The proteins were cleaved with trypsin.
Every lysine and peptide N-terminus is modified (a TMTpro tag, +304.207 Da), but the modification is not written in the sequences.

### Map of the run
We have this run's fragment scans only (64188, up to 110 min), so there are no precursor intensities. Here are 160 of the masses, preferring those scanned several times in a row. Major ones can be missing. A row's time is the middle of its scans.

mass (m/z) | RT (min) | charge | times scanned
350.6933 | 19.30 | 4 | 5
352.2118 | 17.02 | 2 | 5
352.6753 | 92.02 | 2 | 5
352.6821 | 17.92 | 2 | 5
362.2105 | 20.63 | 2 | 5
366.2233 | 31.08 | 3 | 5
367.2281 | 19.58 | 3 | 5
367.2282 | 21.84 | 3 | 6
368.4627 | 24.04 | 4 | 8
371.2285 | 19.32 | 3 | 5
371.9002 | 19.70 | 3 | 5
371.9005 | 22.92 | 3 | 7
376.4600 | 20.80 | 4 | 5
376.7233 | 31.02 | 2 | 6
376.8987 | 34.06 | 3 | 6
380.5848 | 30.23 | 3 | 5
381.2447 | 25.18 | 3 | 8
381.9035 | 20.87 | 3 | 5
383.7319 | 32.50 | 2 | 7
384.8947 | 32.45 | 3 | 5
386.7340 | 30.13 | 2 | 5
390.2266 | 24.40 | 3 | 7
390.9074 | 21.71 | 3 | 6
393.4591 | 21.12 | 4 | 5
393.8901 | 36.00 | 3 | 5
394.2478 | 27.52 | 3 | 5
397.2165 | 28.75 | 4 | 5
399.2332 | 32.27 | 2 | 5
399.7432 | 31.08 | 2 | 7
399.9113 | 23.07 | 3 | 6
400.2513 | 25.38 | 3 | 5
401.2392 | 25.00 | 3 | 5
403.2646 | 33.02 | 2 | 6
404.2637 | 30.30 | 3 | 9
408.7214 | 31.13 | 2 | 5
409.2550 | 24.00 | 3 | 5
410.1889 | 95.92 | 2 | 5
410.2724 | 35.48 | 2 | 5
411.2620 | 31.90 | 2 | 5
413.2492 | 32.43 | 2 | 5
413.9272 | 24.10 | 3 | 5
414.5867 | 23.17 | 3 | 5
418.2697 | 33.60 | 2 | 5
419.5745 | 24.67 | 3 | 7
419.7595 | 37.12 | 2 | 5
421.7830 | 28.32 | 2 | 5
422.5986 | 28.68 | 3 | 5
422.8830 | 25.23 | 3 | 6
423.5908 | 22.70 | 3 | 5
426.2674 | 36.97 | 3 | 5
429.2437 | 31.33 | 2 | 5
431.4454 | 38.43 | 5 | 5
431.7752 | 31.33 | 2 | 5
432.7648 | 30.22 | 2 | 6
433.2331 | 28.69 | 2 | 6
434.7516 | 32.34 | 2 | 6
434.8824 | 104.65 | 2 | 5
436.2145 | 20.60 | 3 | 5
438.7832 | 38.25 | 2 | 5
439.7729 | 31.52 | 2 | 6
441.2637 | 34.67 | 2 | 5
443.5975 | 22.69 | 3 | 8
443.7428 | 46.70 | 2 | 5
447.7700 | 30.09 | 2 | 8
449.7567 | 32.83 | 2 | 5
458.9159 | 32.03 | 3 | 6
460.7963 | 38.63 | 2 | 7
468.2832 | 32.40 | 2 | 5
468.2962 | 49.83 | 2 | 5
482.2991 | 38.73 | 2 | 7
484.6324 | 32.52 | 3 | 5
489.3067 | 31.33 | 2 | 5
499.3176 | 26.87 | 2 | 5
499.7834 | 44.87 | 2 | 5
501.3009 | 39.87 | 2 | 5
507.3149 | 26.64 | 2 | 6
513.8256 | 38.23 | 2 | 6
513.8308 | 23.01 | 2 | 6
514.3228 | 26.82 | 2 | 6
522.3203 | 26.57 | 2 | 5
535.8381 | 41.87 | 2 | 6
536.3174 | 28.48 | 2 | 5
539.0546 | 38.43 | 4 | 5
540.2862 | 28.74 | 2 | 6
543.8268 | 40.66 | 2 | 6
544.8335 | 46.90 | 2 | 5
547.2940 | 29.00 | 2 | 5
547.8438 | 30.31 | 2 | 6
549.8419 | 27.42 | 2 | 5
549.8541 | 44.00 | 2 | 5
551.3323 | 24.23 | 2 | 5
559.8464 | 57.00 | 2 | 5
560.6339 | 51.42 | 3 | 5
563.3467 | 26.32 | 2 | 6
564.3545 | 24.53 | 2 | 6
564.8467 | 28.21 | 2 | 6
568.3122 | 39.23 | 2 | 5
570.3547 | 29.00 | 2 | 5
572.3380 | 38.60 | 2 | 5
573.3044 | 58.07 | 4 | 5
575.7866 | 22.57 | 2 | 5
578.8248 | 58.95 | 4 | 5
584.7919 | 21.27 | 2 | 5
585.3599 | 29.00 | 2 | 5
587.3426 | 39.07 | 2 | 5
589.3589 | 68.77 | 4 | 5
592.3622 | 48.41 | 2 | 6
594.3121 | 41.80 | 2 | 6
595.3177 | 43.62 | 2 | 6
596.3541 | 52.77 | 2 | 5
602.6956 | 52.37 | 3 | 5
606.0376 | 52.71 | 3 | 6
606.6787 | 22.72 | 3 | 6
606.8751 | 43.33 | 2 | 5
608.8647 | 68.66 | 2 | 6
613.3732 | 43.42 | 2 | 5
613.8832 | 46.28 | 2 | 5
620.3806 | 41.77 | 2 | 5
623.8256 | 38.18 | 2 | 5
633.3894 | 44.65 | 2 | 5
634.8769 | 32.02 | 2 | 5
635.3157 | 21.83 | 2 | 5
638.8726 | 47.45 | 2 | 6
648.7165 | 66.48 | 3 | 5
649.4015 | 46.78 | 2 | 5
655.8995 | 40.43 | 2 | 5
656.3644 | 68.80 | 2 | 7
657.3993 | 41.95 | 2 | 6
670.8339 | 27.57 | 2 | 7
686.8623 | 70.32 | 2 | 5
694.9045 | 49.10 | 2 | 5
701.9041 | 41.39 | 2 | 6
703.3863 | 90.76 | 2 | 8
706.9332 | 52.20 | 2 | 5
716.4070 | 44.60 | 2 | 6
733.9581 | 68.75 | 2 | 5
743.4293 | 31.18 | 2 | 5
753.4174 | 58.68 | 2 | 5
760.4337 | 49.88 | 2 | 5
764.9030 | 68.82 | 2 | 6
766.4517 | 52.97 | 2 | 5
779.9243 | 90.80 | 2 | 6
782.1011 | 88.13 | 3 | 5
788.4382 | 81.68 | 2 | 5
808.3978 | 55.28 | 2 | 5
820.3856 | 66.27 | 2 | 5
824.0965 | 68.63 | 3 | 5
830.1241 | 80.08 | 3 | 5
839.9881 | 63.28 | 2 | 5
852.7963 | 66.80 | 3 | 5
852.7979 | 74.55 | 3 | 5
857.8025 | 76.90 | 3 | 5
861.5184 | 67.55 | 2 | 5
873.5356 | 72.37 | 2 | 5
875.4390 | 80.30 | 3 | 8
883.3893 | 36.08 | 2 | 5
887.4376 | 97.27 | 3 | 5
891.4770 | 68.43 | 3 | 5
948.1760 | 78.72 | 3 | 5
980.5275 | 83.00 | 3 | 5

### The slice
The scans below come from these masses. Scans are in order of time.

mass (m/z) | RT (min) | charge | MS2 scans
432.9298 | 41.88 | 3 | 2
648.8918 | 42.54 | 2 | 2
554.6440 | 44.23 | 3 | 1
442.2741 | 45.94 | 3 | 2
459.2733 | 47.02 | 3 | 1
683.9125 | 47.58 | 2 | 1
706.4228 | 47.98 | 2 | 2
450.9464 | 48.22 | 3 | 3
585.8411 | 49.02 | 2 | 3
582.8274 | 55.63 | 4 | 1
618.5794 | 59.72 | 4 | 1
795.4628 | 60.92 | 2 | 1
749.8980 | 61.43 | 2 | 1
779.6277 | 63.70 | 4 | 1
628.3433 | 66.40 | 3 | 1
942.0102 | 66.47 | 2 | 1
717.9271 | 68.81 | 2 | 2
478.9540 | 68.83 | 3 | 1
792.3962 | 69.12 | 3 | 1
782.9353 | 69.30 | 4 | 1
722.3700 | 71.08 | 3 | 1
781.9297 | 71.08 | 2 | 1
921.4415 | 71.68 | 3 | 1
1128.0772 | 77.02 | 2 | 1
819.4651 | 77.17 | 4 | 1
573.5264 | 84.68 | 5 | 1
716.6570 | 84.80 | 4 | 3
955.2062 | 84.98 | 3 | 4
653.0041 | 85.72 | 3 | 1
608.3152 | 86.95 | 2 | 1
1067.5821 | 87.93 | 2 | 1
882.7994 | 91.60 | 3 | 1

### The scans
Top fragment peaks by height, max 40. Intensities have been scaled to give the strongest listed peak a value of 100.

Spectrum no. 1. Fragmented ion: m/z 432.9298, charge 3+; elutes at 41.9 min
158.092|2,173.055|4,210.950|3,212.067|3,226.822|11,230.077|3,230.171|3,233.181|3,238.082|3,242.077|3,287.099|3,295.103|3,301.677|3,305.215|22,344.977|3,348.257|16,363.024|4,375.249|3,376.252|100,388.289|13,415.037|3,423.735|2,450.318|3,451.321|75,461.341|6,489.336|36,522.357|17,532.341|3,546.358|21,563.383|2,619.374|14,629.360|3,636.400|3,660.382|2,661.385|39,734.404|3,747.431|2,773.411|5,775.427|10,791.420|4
Leading candidate: AIGDNAK, 99%
Ion assignments:
451.321 → y_1+
522.357 → y_2+
636.400 → y_3+
376.252 → b_1+
489.336 → b_2+
546.358 → b_3+
661.385 → b_4+
775.427 → b_5+
619.374 → y_3-NH3+
734.404 → y_4-NH3+
791.420 → y_5-NH3+
348.257 → a_1+
461.341 → a_2+
747.431 → a_5+
173.055 → int GD
230.077 → int DN
287.099 → int GDN
305.215 → intact tag

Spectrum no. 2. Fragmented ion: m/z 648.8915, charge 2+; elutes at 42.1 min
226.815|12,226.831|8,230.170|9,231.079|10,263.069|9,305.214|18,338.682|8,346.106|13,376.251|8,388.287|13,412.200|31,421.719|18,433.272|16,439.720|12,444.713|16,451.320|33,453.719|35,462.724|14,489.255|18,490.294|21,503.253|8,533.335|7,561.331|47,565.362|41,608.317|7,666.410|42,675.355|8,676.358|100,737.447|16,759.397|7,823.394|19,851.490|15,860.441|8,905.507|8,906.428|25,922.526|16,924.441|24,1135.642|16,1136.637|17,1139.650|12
Leading candidate: AIGDNAK, 85%; else another sequence or form, 15%
Ion assignments:
451.320 → y_1+
376.251 → b_1+
305.214 → intact tag
Likely also present: GAGADM[Oxidation]TVANATNK/3 at m/z 649.01, with b_2+ 433.272, b_3+ 490.294, b_4+ 561.331, y_2+ 565.362, y_3+ 666.410, b_5+ 676.358, y_4+ 737.447, b_6+ 823.394, y_5+ 851.490, y_6+ 922.526, b_7+ 924.441

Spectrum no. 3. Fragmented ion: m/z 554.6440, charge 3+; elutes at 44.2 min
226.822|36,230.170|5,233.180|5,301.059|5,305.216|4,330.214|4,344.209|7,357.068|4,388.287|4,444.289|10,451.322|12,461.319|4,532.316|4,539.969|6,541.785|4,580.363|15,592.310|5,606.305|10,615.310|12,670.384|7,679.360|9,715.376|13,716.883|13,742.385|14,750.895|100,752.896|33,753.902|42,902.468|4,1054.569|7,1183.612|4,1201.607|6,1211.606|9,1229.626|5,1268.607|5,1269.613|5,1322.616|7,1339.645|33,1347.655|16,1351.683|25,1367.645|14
Leading candidate: RPEMTYEK, 98%
Ion assignments:
451.322 → y_1+
580.363 → y_2+
1201.607 → y_7+
461.319 → b_1+
344.209 → b_3++
541.785 → b_6++
1211.606 → b_7+
606.305 → b_7++
670.384 → b_3-NH3+
902.468 → b_5-NH3+
1183.612 → a_7+
305.216 → intact tag

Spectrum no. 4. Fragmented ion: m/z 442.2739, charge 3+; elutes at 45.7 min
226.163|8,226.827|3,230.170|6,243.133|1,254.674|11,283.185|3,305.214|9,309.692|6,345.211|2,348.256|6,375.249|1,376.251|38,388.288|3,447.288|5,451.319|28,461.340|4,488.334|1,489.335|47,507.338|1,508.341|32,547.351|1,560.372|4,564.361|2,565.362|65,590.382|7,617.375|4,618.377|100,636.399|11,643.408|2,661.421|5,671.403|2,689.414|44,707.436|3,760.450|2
Leading candidate: AIEAAGGK, 80%; else ALEAAGGK, 20%
Ion assignments, taking the likeliest candidate:
451.319 → y_1+
226.163 → y_1++
508.341 → y_2+
254.674 → y_2++
565.362 → y_3+
283.185 → y_3++
636.399 → y_4+
707.436 → y_5+
376.251 → b_1+
489.335 → b_2+
618.377 → b_3+
689.414 → b_4+
760.450 → b_5+
547.351 → y_3-H2O+
671.403 → b_4-H2O+
348.256 → a_1+
461.340 → a_2+
590.382 → a_3+
661.421 → a_4+
243.133 → int IE
305.214 → intact tag

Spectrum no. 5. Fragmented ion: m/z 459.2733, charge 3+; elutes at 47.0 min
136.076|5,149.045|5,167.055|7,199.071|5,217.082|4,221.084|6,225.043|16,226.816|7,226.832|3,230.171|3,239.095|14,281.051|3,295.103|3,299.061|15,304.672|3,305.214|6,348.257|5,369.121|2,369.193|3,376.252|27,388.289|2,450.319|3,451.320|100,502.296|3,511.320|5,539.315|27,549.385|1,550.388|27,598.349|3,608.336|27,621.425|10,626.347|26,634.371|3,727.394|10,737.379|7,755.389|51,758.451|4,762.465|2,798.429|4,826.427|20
Leading candidate: AYSEAVK, 99%
Ion assignments:
451.320 → y_1+
550.388 → y_2+
621.425 → y_3+
376.252 → b_1+
539.315 → b_2+
626.347 → b_3+
755.389 → b_4+
826.427 → b_5+
608.336 → b_3-H2O+
737.379 → b_4-H2O+
348.257 → a_1+
511.320 → a_2+
598.349 → a_3+
727.394 → a_4+
798.429 → a_5+
199.071 → int SE-H2O
217.082 → int SE
136.076 → immonium Y
305.214 → intact tag

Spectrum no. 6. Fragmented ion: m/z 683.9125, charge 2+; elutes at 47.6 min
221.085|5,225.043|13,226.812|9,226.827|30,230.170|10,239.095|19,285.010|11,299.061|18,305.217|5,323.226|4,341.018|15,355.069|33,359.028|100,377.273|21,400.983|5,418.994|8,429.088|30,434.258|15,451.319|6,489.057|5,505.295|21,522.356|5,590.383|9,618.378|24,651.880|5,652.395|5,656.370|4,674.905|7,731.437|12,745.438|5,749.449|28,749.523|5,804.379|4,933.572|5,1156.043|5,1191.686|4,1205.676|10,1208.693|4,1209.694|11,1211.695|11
Leading candidate: EALP[Oxidation]NAK, 35%; else another sequence or form, 65%
Ion assignments:
451.319 → y_1+
522.356 → y_2+
749.449 → y_4+
933.572 → y_6+
434.258 → b_1+
505.295 → b_2+
618.378 → b_3+
731.437 → b_4+
590.383 → a_3+
674.905 → parent-H2O++
305.217 → intact tag

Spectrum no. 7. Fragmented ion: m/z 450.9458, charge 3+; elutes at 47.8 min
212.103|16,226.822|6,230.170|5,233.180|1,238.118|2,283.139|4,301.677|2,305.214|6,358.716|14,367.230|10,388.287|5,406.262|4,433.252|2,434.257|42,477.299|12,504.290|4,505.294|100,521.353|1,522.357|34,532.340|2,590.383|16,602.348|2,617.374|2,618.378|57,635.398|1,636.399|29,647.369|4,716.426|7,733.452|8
Leading candidate: EALPNAK, 99%
Ion assignments:
522.357 → y_2+
636.399 → y_3+
733.452 → y_4+
367.230 → y_4++
434.257 → b_1+
505.294 → b_2+
618.378 → b_3+
716.426 → y_4-NH3+
358.716 → y_4-NH3++
406.262 → a_1+
477.299 → a_2+
590.383 → a_3+
212.103 → int PN
283.139 → int PNA
305.214 → intact tag

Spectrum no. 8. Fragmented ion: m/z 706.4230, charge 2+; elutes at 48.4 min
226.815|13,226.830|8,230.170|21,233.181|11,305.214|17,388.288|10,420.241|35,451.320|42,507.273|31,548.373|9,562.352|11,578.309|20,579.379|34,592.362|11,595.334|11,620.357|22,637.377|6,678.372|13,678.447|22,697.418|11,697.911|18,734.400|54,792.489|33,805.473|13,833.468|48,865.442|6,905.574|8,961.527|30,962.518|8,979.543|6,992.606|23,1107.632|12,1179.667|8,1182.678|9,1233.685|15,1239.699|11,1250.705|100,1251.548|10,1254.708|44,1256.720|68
Leading candidate: DSINVQK, 99%
Ion assignments:
451.320 → y_1+
579.379 → y_2+
678.447 → y_3+
792.489 → y_4+
905.574 → y_5+
992.606 → y_6+
420.241 → b_1+
507.273 → b_2+
620.357 → b_3+
734.400 → b_4+
833.468 → b_5+
961.527 → b_6+
562.352 → y_2-NH3+
592.362 → a_3+
805.473 → a_5+
697.418 → parent-H2O++
697.911 → parent-NH3++
305.214 → intact tag

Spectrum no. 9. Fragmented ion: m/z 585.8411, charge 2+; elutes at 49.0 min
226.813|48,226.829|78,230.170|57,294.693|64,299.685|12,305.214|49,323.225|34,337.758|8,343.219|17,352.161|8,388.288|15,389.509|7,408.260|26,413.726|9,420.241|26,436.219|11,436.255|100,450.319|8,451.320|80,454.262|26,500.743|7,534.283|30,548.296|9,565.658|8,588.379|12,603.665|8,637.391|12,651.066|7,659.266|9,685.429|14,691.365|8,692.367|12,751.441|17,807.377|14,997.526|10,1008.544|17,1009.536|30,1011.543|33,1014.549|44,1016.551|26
Leading candidate: no confident match

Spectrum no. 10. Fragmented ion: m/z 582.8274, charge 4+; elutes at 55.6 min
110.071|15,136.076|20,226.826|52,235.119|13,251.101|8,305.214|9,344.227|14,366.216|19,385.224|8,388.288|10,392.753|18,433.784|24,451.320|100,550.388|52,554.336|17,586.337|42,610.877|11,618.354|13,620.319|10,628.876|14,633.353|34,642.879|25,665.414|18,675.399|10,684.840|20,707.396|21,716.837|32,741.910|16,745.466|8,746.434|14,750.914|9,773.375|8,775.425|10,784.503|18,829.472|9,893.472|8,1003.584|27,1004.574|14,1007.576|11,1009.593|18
Leading candidate: EKM[Oxidation]TGLESYDVK, 99%
Ion assignments:
451.320 → y_1+
550.388 → y_2+
665.414 → y_3+
433.784 → b_2++
586.337 → b_5++
642.879 → b_6++
707.396 → b_7++
750.914 → b_8++
741.910 → b_8-H2O++
251.101 → int SY
136.076 → immonium Y
305.214 → intact tag
Likely also present: VNDIM[Oxidation]HTGDEIPHVK/4 at m/z 583.07, with b_3+ 633.353, b_4+ 746.434, y_4+ 784.503, b_5+ 893.472

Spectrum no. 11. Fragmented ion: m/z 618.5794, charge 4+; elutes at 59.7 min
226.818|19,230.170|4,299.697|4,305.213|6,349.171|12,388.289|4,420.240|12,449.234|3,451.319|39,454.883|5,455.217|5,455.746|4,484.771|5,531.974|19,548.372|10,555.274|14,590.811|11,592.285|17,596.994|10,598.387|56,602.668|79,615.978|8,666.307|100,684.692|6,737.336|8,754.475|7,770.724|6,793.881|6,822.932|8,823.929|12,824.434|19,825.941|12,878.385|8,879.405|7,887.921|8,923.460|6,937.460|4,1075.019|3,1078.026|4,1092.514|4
Leading candidate: DMDPDRRGDAGLNGVFK, 99%
Ion assignments:
451.319 → y_1+
598.387 → y_2+
299.697 → y_2++
754.475 → y_4+
531.974 → y_12+++
602.668 → y_14+++
684.692 → y_16+++
420.240 → b_1+
666.307 → b_3+
878.385 → b_5+
454.883 → b_9+++
887.921 → b_14++
592.285 → b_14+++
937.460 → b_15++
737.336 → b_11-NH3++
793.881 → b_12-NH3++
879.405 → b_14-NH3++
824.434 → parent+++
305.213 → intact tag
455.217 → b_9+++ M+1

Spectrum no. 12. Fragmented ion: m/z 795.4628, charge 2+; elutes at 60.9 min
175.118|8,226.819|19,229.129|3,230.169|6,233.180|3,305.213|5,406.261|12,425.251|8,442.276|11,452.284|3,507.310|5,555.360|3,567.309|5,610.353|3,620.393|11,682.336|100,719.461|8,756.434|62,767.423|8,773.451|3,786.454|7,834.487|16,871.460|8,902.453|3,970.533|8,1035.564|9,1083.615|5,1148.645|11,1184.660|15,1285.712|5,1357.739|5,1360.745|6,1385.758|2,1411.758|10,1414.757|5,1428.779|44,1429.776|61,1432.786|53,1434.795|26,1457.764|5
Leading candidate: TTIVDSNLPVAR, 99%
Ion assignments:
175.118 → y_1+
442.276 → y_4+
555.360 → y_5+
756.434 → y_7+
871.460 → y_8+
970.533 → y_9+
1083.615 → y_10+
1184.660 → y_11+
406.261 → b_1+
507.310 → b_2+
620.393 → b_3+
719.461 → b_4+
834.487 → b_5+
1035.564 → b_7+
1148.645 → b_8+
229.129 → y_2-NH3+
425.251 → y_4-NH3+
786.454 → parent-H2O++
305.213 → intact tag

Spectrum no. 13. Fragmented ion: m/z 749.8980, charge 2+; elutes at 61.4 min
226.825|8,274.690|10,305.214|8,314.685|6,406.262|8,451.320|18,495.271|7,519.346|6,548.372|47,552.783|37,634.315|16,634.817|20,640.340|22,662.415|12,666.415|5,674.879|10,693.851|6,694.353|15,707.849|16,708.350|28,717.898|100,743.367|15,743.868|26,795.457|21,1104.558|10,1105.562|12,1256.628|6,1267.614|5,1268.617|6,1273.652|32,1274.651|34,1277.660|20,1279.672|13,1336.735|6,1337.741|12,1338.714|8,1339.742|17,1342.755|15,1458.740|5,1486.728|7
Leading candidate: TLFEPGEM[Oxidation]VR, 90%
Ion assignments:
406.262 → b_1+
519.346 → b_2+
666.415 → b_3+
795.457 → b_4+
640.340 → y_6-CH4SO+
717.898 → parent-CH4SO++
305.214 → intact tag

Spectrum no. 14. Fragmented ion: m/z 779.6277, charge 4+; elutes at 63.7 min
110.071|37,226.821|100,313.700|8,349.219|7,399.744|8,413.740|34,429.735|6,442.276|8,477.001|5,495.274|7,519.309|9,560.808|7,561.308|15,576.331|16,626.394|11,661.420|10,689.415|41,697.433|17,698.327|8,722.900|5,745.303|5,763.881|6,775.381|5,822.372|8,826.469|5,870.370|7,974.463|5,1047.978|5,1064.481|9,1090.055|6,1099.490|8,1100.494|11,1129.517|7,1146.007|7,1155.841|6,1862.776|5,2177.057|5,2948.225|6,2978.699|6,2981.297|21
Leading candidate: no confident match

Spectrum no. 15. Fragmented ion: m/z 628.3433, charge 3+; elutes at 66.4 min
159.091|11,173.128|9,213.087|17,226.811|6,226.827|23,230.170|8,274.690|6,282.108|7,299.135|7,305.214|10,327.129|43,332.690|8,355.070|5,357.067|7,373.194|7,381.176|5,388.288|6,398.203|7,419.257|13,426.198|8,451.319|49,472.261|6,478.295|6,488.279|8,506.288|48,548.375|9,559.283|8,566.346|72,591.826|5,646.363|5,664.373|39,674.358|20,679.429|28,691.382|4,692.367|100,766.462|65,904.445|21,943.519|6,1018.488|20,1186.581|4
Leading candidate: NSWPDNVSLDK, 99%
Ion assignments:
451.319 → y_1+
566.346 → y_2+
679.429 → y_3+
766.462 → y_4+
419.257 → b_1+
506.288 → b_2+
692.367 → b_3+
904.445 → b_5+
1018.488 → b_6+
488.279 → b_2-H2O+
674.358 → b_3-H2O+
1186.581 → b_8-H2O+
478.295 → a_2+
664.373 → a_3+
213.087 → int PD
327.129 → int PDN
426.198 → int PDNV
159.091 → immonium W
305.214 → intact tag

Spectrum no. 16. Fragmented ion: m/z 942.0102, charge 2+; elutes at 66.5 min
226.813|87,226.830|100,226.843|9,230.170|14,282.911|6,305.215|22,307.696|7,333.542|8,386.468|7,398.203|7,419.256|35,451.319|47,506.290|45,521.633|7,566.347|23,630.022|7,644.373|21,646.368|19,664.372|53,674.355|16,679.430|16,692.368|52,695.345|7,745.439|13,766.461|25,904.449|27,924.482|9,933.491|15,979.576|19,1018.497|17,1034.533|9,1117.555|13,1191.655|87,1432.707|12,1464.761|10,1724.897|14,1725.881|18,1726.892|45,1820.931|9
Same neutral mass as scan 15, at another charge and at about the same time. Recurring here: that scan's b_2+, b_3+, b_5+, b_6+, y_1+, y_2+, y_3+ and y_4+.
Leading candidate: NSWPDNVSLDK, 99%
Ion assignments:
451.319 → y_1+
566.347 → y_2+
679.430 → y_3+
766.461 → y_4+
979.576 → y_6+
1191.655 → y_8+
1464.761 → y_10+
419.256 → b_1+
506.290 → b_2+
692.368 → b_3+
904.449 → b_5+
1018.497 → b_6+
1117.555 → b_7+
1432.707 → b_10+
674.355 → b_3-H2O+
664.372 → a_3+
933.491 → parent-NH3++
305.215 → intact tag

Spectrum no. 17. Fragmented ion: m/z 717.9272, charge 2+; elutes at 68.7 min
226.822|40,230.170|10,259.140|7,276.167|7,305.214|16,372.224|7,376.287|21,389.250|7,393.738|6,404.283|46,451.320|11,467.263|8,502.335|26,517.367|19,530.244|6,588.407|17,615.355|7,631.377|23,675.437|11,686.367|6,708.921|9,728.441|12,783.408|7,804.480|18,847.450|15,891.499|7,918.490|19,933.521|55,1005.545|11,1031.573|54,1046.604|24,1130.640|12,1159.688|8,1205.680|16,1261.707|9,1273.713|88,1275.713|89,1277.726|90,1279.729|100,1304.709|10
Leading candidate: VLASEEILTR, 99%
Ion assignments:
276.167 → y_2+
389.250 → y_3+
502.335 → y_4+
631.377 → y_5+
847.450 → y_7+
918.490 → y_8+
1031.573 → y_9+
404.283 → b_1+
517.367 → b_2+
588.407 → b_3+
675.437 → b_4+
804.480 → b_5+
933.521 → b_6+
1046.604 → b_7+
1159.688 → b_8+
259.140 → y_2-NH3+
372.224 → y_3-NH3+
376.287 → a_1+
708.921 → parent-H2O++
305.214 → intact tag

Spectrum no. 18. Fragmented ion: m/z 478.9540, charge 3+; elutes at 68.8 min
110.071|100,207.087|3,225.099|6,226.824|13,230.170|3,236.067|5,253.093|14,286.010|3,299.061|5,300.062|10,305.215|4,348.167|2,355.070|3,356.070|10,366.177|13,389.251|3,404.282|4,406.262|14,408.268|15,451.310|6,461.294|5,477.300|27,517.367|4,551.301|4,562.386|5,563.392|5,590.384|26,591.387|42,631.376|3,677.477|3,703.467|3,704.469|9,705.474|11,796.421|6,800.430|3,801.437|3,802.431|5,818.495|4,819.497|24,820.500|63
Same neutral mass as scan 17, at another charge and at about the same time. The peaks in common include that scan's b_1+, b_2+, y_3+ and y_5+.
Leading candidate: VLASEEILTR, 90%
Ion assignments:
389.251 → y_3+
631.376 → y_5+
404.282 → b_1+
517.367 → b_2+
305.215 → intact tag

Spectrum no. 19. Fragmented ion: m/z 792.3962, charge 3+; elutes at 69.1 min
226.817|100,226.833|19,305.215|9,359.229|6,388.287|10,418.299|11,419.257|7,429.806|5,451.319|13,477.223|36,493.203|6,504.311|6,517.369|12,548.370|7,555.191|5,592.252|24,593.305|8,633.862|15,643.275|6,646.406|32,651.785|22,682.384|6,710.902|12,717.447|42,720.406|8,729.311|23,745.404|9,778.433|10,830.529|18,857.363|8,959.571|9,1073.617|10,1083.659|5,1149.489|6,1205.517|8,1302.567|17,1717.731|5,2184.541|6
Leading candidate: IVEALENPGGAYQHNGMDR, 99%
Ion assignments:
592.252 → y_5+
729.311 → y_6+
857.363 → y_7+
1205.517 → y_11+
1302.567 → y_12+
651.785 → y_12++
418.299 → b_1+
517.369 → b_2+
646.406 → b_3+
717.447 → b_4+
830.529 → b_5+
959.571 → b_6+
1073.617 → b_7+
643.275 → y_12-NH3++
305.215 → intact tag

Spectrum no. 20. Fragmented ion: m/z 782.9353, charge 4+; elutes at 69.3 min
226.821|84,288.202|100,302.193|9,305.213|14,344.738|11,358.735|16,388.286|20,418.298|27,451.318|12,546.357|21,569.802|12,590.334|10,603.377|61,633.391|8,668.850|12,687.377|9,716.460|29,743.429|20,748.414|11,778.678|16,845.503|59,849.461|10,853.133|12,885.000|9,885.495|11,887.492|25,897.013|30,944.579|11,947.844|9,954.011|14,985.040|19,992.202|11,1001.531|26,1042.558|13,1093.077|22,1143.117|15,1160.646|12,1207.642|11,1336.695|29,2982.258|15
Leading candidate: IQGIEVTDAEKPTHNSLNIGDIR, 99%
Ion assignments:
288.202 → y_2+
687.377 → y_6+
887.492 → y_8+
1001.531 → y_9+
569.802 → y_10++
1336.695 → y_12+
668.850 → y_12++
885.000 → y_13++
590.334 → y_13+++
985.040 → y_15++
1042.558 → y_16++
1093.077 → y_17++
418.298 → b_1+
546.357 → b_2+
603.377 → b_3+
716.460 → b_4+
845.503 → b_5+
944.579 → b_6+
1160.646 → b_8+
897.013 → b_11++
947.844 → b_21+++
778.678 → parent-NH3++++
633.391 → int AEK
748.414 → int DAEK
305.213 → intact tag
885.495 → y_13++ M+1

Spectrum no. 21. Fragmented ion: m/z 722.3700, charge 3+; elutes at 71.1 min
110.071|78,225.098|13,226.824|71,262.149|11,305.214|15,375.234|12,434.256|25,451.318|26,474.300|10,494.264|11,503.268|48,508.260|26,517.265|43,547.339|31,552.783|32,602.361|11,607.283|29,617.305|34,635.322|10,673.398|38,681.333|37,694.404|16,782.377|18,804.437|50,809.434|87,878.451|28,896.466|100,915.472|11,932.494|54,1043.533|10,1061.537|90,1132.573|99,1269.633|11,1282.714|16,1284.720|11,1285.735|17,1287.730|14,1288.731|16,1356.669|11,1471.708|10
Leading candidate: ELFDSHAEQMAQVISR, 99%
Ion assignments:
262.149 → y_2+
375.234 → y_3+
474.300 → y_4+
602.361 → y_5+
673.398 → y_6+
804.437 → y_7+
932.494 → y_8+
1061.537 → y_9+
1132.573 → y_10+
1269.633 → y_11+
635.322 → y_11++
1356.669 → y_12+
434.256 → b_1+
547.339 → b_2+
694.404 → b_3+
809.434 → b_4+
896.466 → b_5+
517.265 → b_6++
552.783 → b_7++
617.305 → b_8++
681.333 → b_9++
782.377 → b_11++
915.472 → y_8-NH3+
1043.533 → y_9-H2O+
878.451 → b_5-H2O+
508.260 → b_6-H2O++
225.098 → int SH
110.071 → immonium H
305.214 → intact tag

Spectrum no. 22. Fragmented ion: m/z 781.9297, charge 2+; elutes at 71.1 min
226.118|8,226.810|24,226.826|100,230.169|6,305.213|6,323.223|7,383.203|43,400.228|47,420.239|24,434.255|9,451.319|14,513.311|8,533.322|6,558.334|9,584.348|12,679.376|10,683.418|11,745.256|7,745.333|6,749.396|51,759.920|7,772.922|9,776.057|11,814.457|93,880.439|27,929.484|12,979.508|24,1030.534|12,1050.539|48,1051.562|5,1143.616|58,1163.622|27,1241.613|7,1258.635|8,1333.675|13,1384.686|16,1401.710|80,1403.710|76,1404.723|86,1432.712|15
Leading candidate: DLTDMVAIPQR, 99%
Ion assignments:
400.228 → y_3+
513.311 → y_4+
584.348 → y_5+
683.418 → y_6+
814.457 → y_7+
929.484 → y_8+
1030.534 → y_9+
1143.616 → y_10+
420.239 → b_1+
533.322 → b_2+
749.396 → b_4+
880.439 → b_5+
979.508 → b_6+
1050.539 → b_7+
1163.622 → b_8+
383.203 → y_3-NH3+
772.922 → parent-H2O++
226.118 → int PQ
305.213 → intact tag

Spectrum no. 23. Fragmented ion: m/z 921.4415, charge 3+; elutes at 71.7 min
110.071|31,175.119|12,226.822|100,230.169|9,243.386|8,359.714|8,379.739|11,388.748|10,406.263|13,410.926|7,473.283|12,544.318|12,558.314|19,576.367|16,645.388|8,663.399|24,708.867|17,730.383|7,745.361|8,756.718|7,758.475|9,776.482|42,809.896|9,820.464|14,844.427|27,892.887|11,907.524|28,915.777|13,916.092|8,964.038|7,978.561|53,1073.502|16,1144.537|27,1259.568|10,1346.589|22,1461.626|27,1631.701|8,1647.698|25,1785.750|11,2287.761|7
Leading candidate: TAVSLMAHWDSDANDNGAEANLR, 99%
Ion assignments:
175.119 → y_1+
473.283 → y_4+
730.383 → y_7+
844.427 → y_8+
1073.502 → y_10+
1144.537 → y_11+
1259.568 → y_12+
1346.589 → y_13+
1461.626 → y_14+
1647.698 → y_15+
892.887 → y_16++
406.263 → b_1+
576.367 → b_3+
663.399 → b_4+
776.482 → b_5+
907.524 → b_6+
978.561 → b_7+
558.314 → b_8++
708.867 → b_10++
809.896 → b_12++
645.388 → b_4-H2O+
758.475 → b_5-H2O+
110.071 → immonium H

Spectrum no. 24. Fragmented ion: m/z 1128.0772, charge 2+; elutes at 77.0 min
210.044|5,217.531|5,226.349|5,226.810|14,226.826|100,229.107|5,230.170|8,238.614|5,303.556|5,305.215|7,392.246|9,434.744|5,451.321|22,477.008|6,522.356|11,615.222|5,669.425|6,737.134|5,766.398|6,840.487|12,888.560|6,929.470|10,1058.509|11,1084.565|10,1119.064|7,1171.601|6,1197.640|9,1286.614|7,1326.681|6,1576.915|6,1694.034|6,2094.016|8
Leading candidate: SSWTYELDENGFAK, 99%
Ion assignments:
451.321 → y_1+
522.356 → y_2+
669.425 → y_3+
840.487 → y_5+
1084.565 → y_7+
1197.640 → y_8+
1326.681 → y_9+
392.246 → b_1+
766.398 → b_4+
929.470 → b_5+
1058.509 → b_6+
1171.601 → b_7+
1286.614 → b_8+
1119.064 → parent-H2O++
305.215 → intact tag

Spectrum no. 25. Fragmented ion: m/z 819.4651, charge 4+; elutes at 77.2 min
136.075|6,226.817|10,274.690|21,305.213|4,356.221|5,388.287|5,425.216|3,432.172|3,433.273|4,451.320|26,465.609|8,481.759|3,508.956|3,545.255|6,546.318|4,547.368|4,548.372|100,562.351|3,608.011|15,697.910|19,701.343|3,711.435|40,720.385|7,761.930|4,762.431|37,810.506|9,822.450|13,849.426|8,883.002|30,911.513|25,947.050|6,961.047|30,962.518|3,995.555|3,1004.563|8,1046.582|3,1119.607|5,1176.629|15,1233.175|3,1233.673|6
Leading candidate: QATDELKEIQGVSTENLVYPK, 99%
Ion assignments:
451.320 → y_1+
548.372 → y_2+
274.690 → y_2++
711.435 → y_3+
356.221 → y_3++
810.506 → y_4+
433.273 → b_1+
720.385 → b_4+
849.426 → b_5+
962.518 → b_6+
697.910 → b_7++
762.431 → b_8++
883.002 → b_10++
911.513 → b_11++
961.047 → b_12++
1004.563 → b_13++
1119.607 → b_15++
1176.629 → b_16++
1233.175 → b_17++
995.555 → b_13-H2O++
1046.582 → b_14-NH3++
432.172 → int STEN
562.351 → int KE
136.075 → immonium Y
305.213 → intact tag
1233.673 → b_17++ M+1

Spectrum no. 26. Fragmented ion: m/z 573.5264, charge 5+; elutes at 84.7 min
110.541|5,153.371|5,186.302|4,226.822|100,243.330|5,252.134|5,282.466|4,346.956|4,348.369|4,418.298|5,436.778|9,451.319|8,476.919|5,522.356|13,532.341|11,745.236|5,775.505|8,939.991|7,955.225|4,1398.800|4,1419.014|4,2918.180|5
Leading candidate: INPDEILVAHDELDLPPGVAK, 90%
Ion assignments:
451.319 → y_1+
522.356 → y_2+
775.505 → y_5+
436.778 → y_6++
418.298 → b_1+
532.341 → b_2+
939.991 → b_14++
252.134 → int PPG

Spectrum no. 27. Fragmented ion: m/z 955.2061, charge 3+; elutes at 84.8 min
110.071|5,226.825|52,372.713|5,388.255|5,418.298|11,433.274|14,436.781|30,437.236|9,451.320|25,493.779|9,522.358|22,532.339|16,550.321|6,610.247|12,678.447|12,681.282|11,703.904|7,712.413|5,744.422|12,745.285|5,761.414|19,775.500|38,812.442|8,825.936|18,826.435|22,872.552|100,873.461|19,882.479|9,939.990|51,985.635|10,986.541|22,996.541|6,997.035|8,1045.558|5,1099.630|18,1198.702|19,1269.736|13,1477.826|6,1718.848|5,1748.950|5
The same neutral mass as scan 26, in a different charge state and at about the same time. Recurring here: that scan's b_1+, b_2+, b_14++, y_1+, y_2+, y_5+ and y_6++.
Leading candidate: INPDEILVAHDELDLPPGVAK, 99%
Ion assignments:
451.320 → y_1+
522.358 → y_2+
678.447 → y_4+
775.500 → y_5+
388.255 → y_5++
872.552 → y_6+
436.781 → y_6++
985.635 → y_7+
418.298 → b_1+
532.339 → b_2+
744.422 → b_4+
873.461 → b_5+
986.541 → b_6+
1099.630 → b_7+
1198.702 → b_8+
1269.736 → b_9+
703.904 → b_10++
761.414 → b_11++
825.936 → b_12++
882.479 → b_13++
939.990 → b_14++
996.541 → b_15++
110.071 → immonium H
826.435 → b_12++ M+1
997.035 → b_15++ M+1

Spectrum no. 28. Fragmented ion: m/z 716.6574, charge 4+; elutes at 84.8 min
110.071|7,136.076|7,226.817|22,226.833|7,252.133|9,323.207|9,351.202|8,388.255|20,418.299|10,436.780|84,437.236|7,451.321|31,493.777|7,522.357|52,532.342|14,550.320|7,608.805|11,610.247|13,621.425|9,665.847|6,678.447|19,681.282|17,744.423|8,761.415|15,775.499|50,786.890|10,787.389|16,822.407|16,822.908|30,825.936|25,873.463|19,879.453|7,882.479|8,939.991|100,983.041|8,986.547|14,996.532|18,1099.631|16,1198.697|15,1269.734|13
Same neutral mass as scan 27, in a different charge state and at about the same time. Shared peaks include that scan's b_14++, b_15++, y_1+, y_2+, y_4+, y_5+, y_5++ and y_6++.
Leading candidate: INPDEILVAHDELDLPPGVAK, 99%
Ion assignments:
451.321 → y_1+
522.357 → y_2+
621.425 → y_3+
678.447 → y_4+
775.499 → y_5+
388.255 → y_5++
436.780 → y_6++
418.299 → b_1+
532.342 → b_2+
744.423 → b_4+
873.463 → b_5+
986.547 → b_6+
1099.631 → b_7+
1198.697 → b_8+
1269.734 → b_9+
761.415 → b_11++
825.936 → b_12++
882.479 → b_13++
939.991 → b_14++
996.532 → b_15++
252.133 → int PPG
351.202 → int PPGV
110.071 → immonium H

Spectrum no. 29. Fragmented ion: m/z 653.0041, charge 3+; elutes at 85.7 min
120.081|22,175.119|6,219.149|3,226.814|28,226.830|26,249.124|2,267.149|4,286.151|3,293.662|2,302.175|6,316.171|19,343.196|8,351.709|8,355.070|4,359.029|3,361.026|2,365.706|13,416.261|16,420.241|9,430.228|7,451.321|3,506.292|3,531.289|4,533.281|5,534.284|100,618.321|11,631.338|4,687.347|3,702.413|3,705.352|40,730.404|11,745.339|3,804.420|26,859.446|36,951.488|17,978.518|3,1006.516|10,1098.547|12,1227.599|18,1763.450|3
Leading candidate: DNPVEFFVSSDLQR, 99%
Ion assignments:
175.119 → y_1+
416.261 → y_3+
531.289 → y_4+
618.321 → y_5+
705.352 → y_6+
804.420 → y_7+
951.488 → y_8+
1098.547 → y_9+
1227.599 → y_10+
420.241 → b_1+
534.284 → b_2+
631.338 → b_3+
730.404 → b_4+
859.446 → b_5+
1006.516 → b_6+
286.151 → y_2-NH3+
687.347 → y_6-H2O+
506.292 → a_2+
702.413 → a_4+
978.518 → a_6+
120.081 → immonium F

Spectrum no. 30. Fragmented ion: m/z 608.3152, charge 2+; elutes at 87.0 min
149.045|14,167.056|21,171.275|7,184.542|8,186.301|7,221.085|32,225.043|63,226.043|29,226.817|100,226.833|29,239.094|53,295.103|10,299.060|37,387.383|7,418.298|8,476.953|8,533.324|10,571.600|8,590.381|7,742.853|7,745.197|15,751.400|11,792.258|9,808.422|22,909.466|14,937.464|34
Leading candidate: LDMSGELF, 80%; else another sequence or form, 20%
Ion assignments:
418.298 → b_1+
533.324 → b_2+
751.400 → b_4+
808.422 → b_5+
937.464 → b_6+
909.466 → a_6+

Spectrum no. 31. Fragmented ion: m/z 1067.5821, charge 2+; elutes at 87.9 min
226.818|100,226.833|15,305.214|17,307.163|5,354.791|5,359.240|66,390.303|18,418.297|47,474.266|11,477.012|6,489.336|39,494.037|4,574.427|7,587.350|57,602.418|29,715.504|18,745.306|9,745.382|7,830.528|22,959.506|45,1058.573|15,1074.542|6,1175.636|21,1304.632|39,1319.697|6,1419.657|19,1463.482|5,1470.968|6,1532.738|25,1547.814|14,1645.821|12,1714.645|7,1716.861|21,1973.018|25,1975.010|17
Leading candidate: LALLDETDSGLDIDALR, 99%
Ion assignments:
359.240 → y_3+
474.266 → y_4+
587.350 → y_5+
959.506 → y_9+
1074.542 → y_10+
1304.632 → y_12+
1419.657 → y_13+
1532.738 → y_14+
1645.821 → y_15+
1716.861 → y_16+
418.297 → b_1+
489.336 → b_2+
602.418 → b_3+
715.504 → b_4+
830.528 → b_5+
1175.636 → b_8+
1319.697 → b_10+
1547.814 → b_12+
390.303 → a_1+
574.427 → a_3+
1058.573 → parent-H2O++
305.214 → intact tag

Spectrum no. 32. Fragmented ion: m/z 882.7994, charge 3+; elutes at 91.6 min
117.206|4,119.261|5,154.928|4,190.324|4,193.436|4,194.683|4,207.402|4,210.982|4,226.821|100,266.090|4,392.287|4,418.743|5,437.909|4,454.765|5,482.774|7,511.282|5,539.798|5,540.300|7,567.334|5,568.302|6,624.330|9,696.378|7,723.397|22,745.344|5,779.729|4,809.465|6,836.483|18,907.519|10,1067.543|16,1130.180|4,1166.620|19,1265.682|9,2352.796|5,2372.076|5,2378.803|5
Leading candidate: DGFVIAGGGGM[Oxidation]VVVEELEHALAR, 90%
Ion assignments:
567.334 → y_5+
696.378 → y_6+
809.465 → y_7+
1067.543 → y_9+
1166.620 → y_10+
1265.682 → y_11+
624.330 → b_3+
723.397 → b_4+
836.483 → b_5+
907.519 → b_6+

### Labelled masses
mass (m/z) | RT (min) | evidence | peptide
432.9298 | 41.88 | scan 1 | AIGDNAK
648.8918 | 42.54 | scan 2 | AIGDNAK
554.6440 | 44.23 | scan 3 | RPEMTYEK
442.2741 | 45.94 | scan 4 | AIEAAGGK (I or L uncertain)
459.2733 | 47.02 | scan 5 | AYSEAVK
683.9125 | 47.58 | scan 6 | EALP[Oxidation]NAK (only a guess)
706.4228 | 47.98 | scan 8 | DSINVQK
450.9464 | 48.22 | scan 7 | EALPNAK
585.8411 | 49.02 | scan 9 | unassigned
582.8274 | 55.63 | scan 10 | EKM[Oxidation]TGLESYDVK
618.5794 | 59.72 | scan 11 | DMDPDRRGDAGLNGVFK
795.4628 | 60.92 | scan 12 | TTIVDSNLPVAR
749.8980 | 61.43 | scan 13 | TLFEPGEM[Oxidation]VR
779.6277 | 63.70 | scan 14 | unassigned
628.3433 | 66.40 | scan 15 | NSWPDNVSLDK
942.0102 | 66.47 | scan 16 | NSWPDNVSLDK
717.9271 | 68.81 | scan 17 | VLASEEILTR
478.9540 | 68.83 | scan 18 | VLASEEILTR
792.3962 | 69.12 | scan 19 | IVEALENPGGAYQHNGMDR
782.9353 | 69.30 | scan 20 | IQGIEVTDAEKPTHNSLNIGDIR
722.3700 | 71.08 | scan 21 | ELFDSHAEQMAQVISR
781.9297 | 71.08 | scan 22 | DLTDMVAIPQR
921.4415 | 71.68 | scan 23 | TAVSLMAHWDSDANDNGAEANLR
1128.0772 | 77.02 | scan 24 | SSWTYELDENGFAK
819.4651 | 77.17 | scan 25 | QATDELKEIQGVSTENLVYPK
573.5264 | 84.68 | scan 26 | INPDEILVAHDELDLPPGVAK
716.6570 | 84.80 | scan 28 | INPDEILVAHDELDLPPGVAK
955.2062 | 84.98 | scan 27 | INPDEILVAHDELDLPPGVAK
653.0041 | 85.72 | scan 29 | DNPVEFFVSSDLQR
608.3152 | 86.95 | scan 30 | LDMSGELF (uncertain)
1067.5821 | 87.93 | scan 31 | LALLDETDSGLDIDALR
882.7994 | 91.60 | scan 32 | DGFVIAGGGGM[Oxidation]VVVEELEHALAR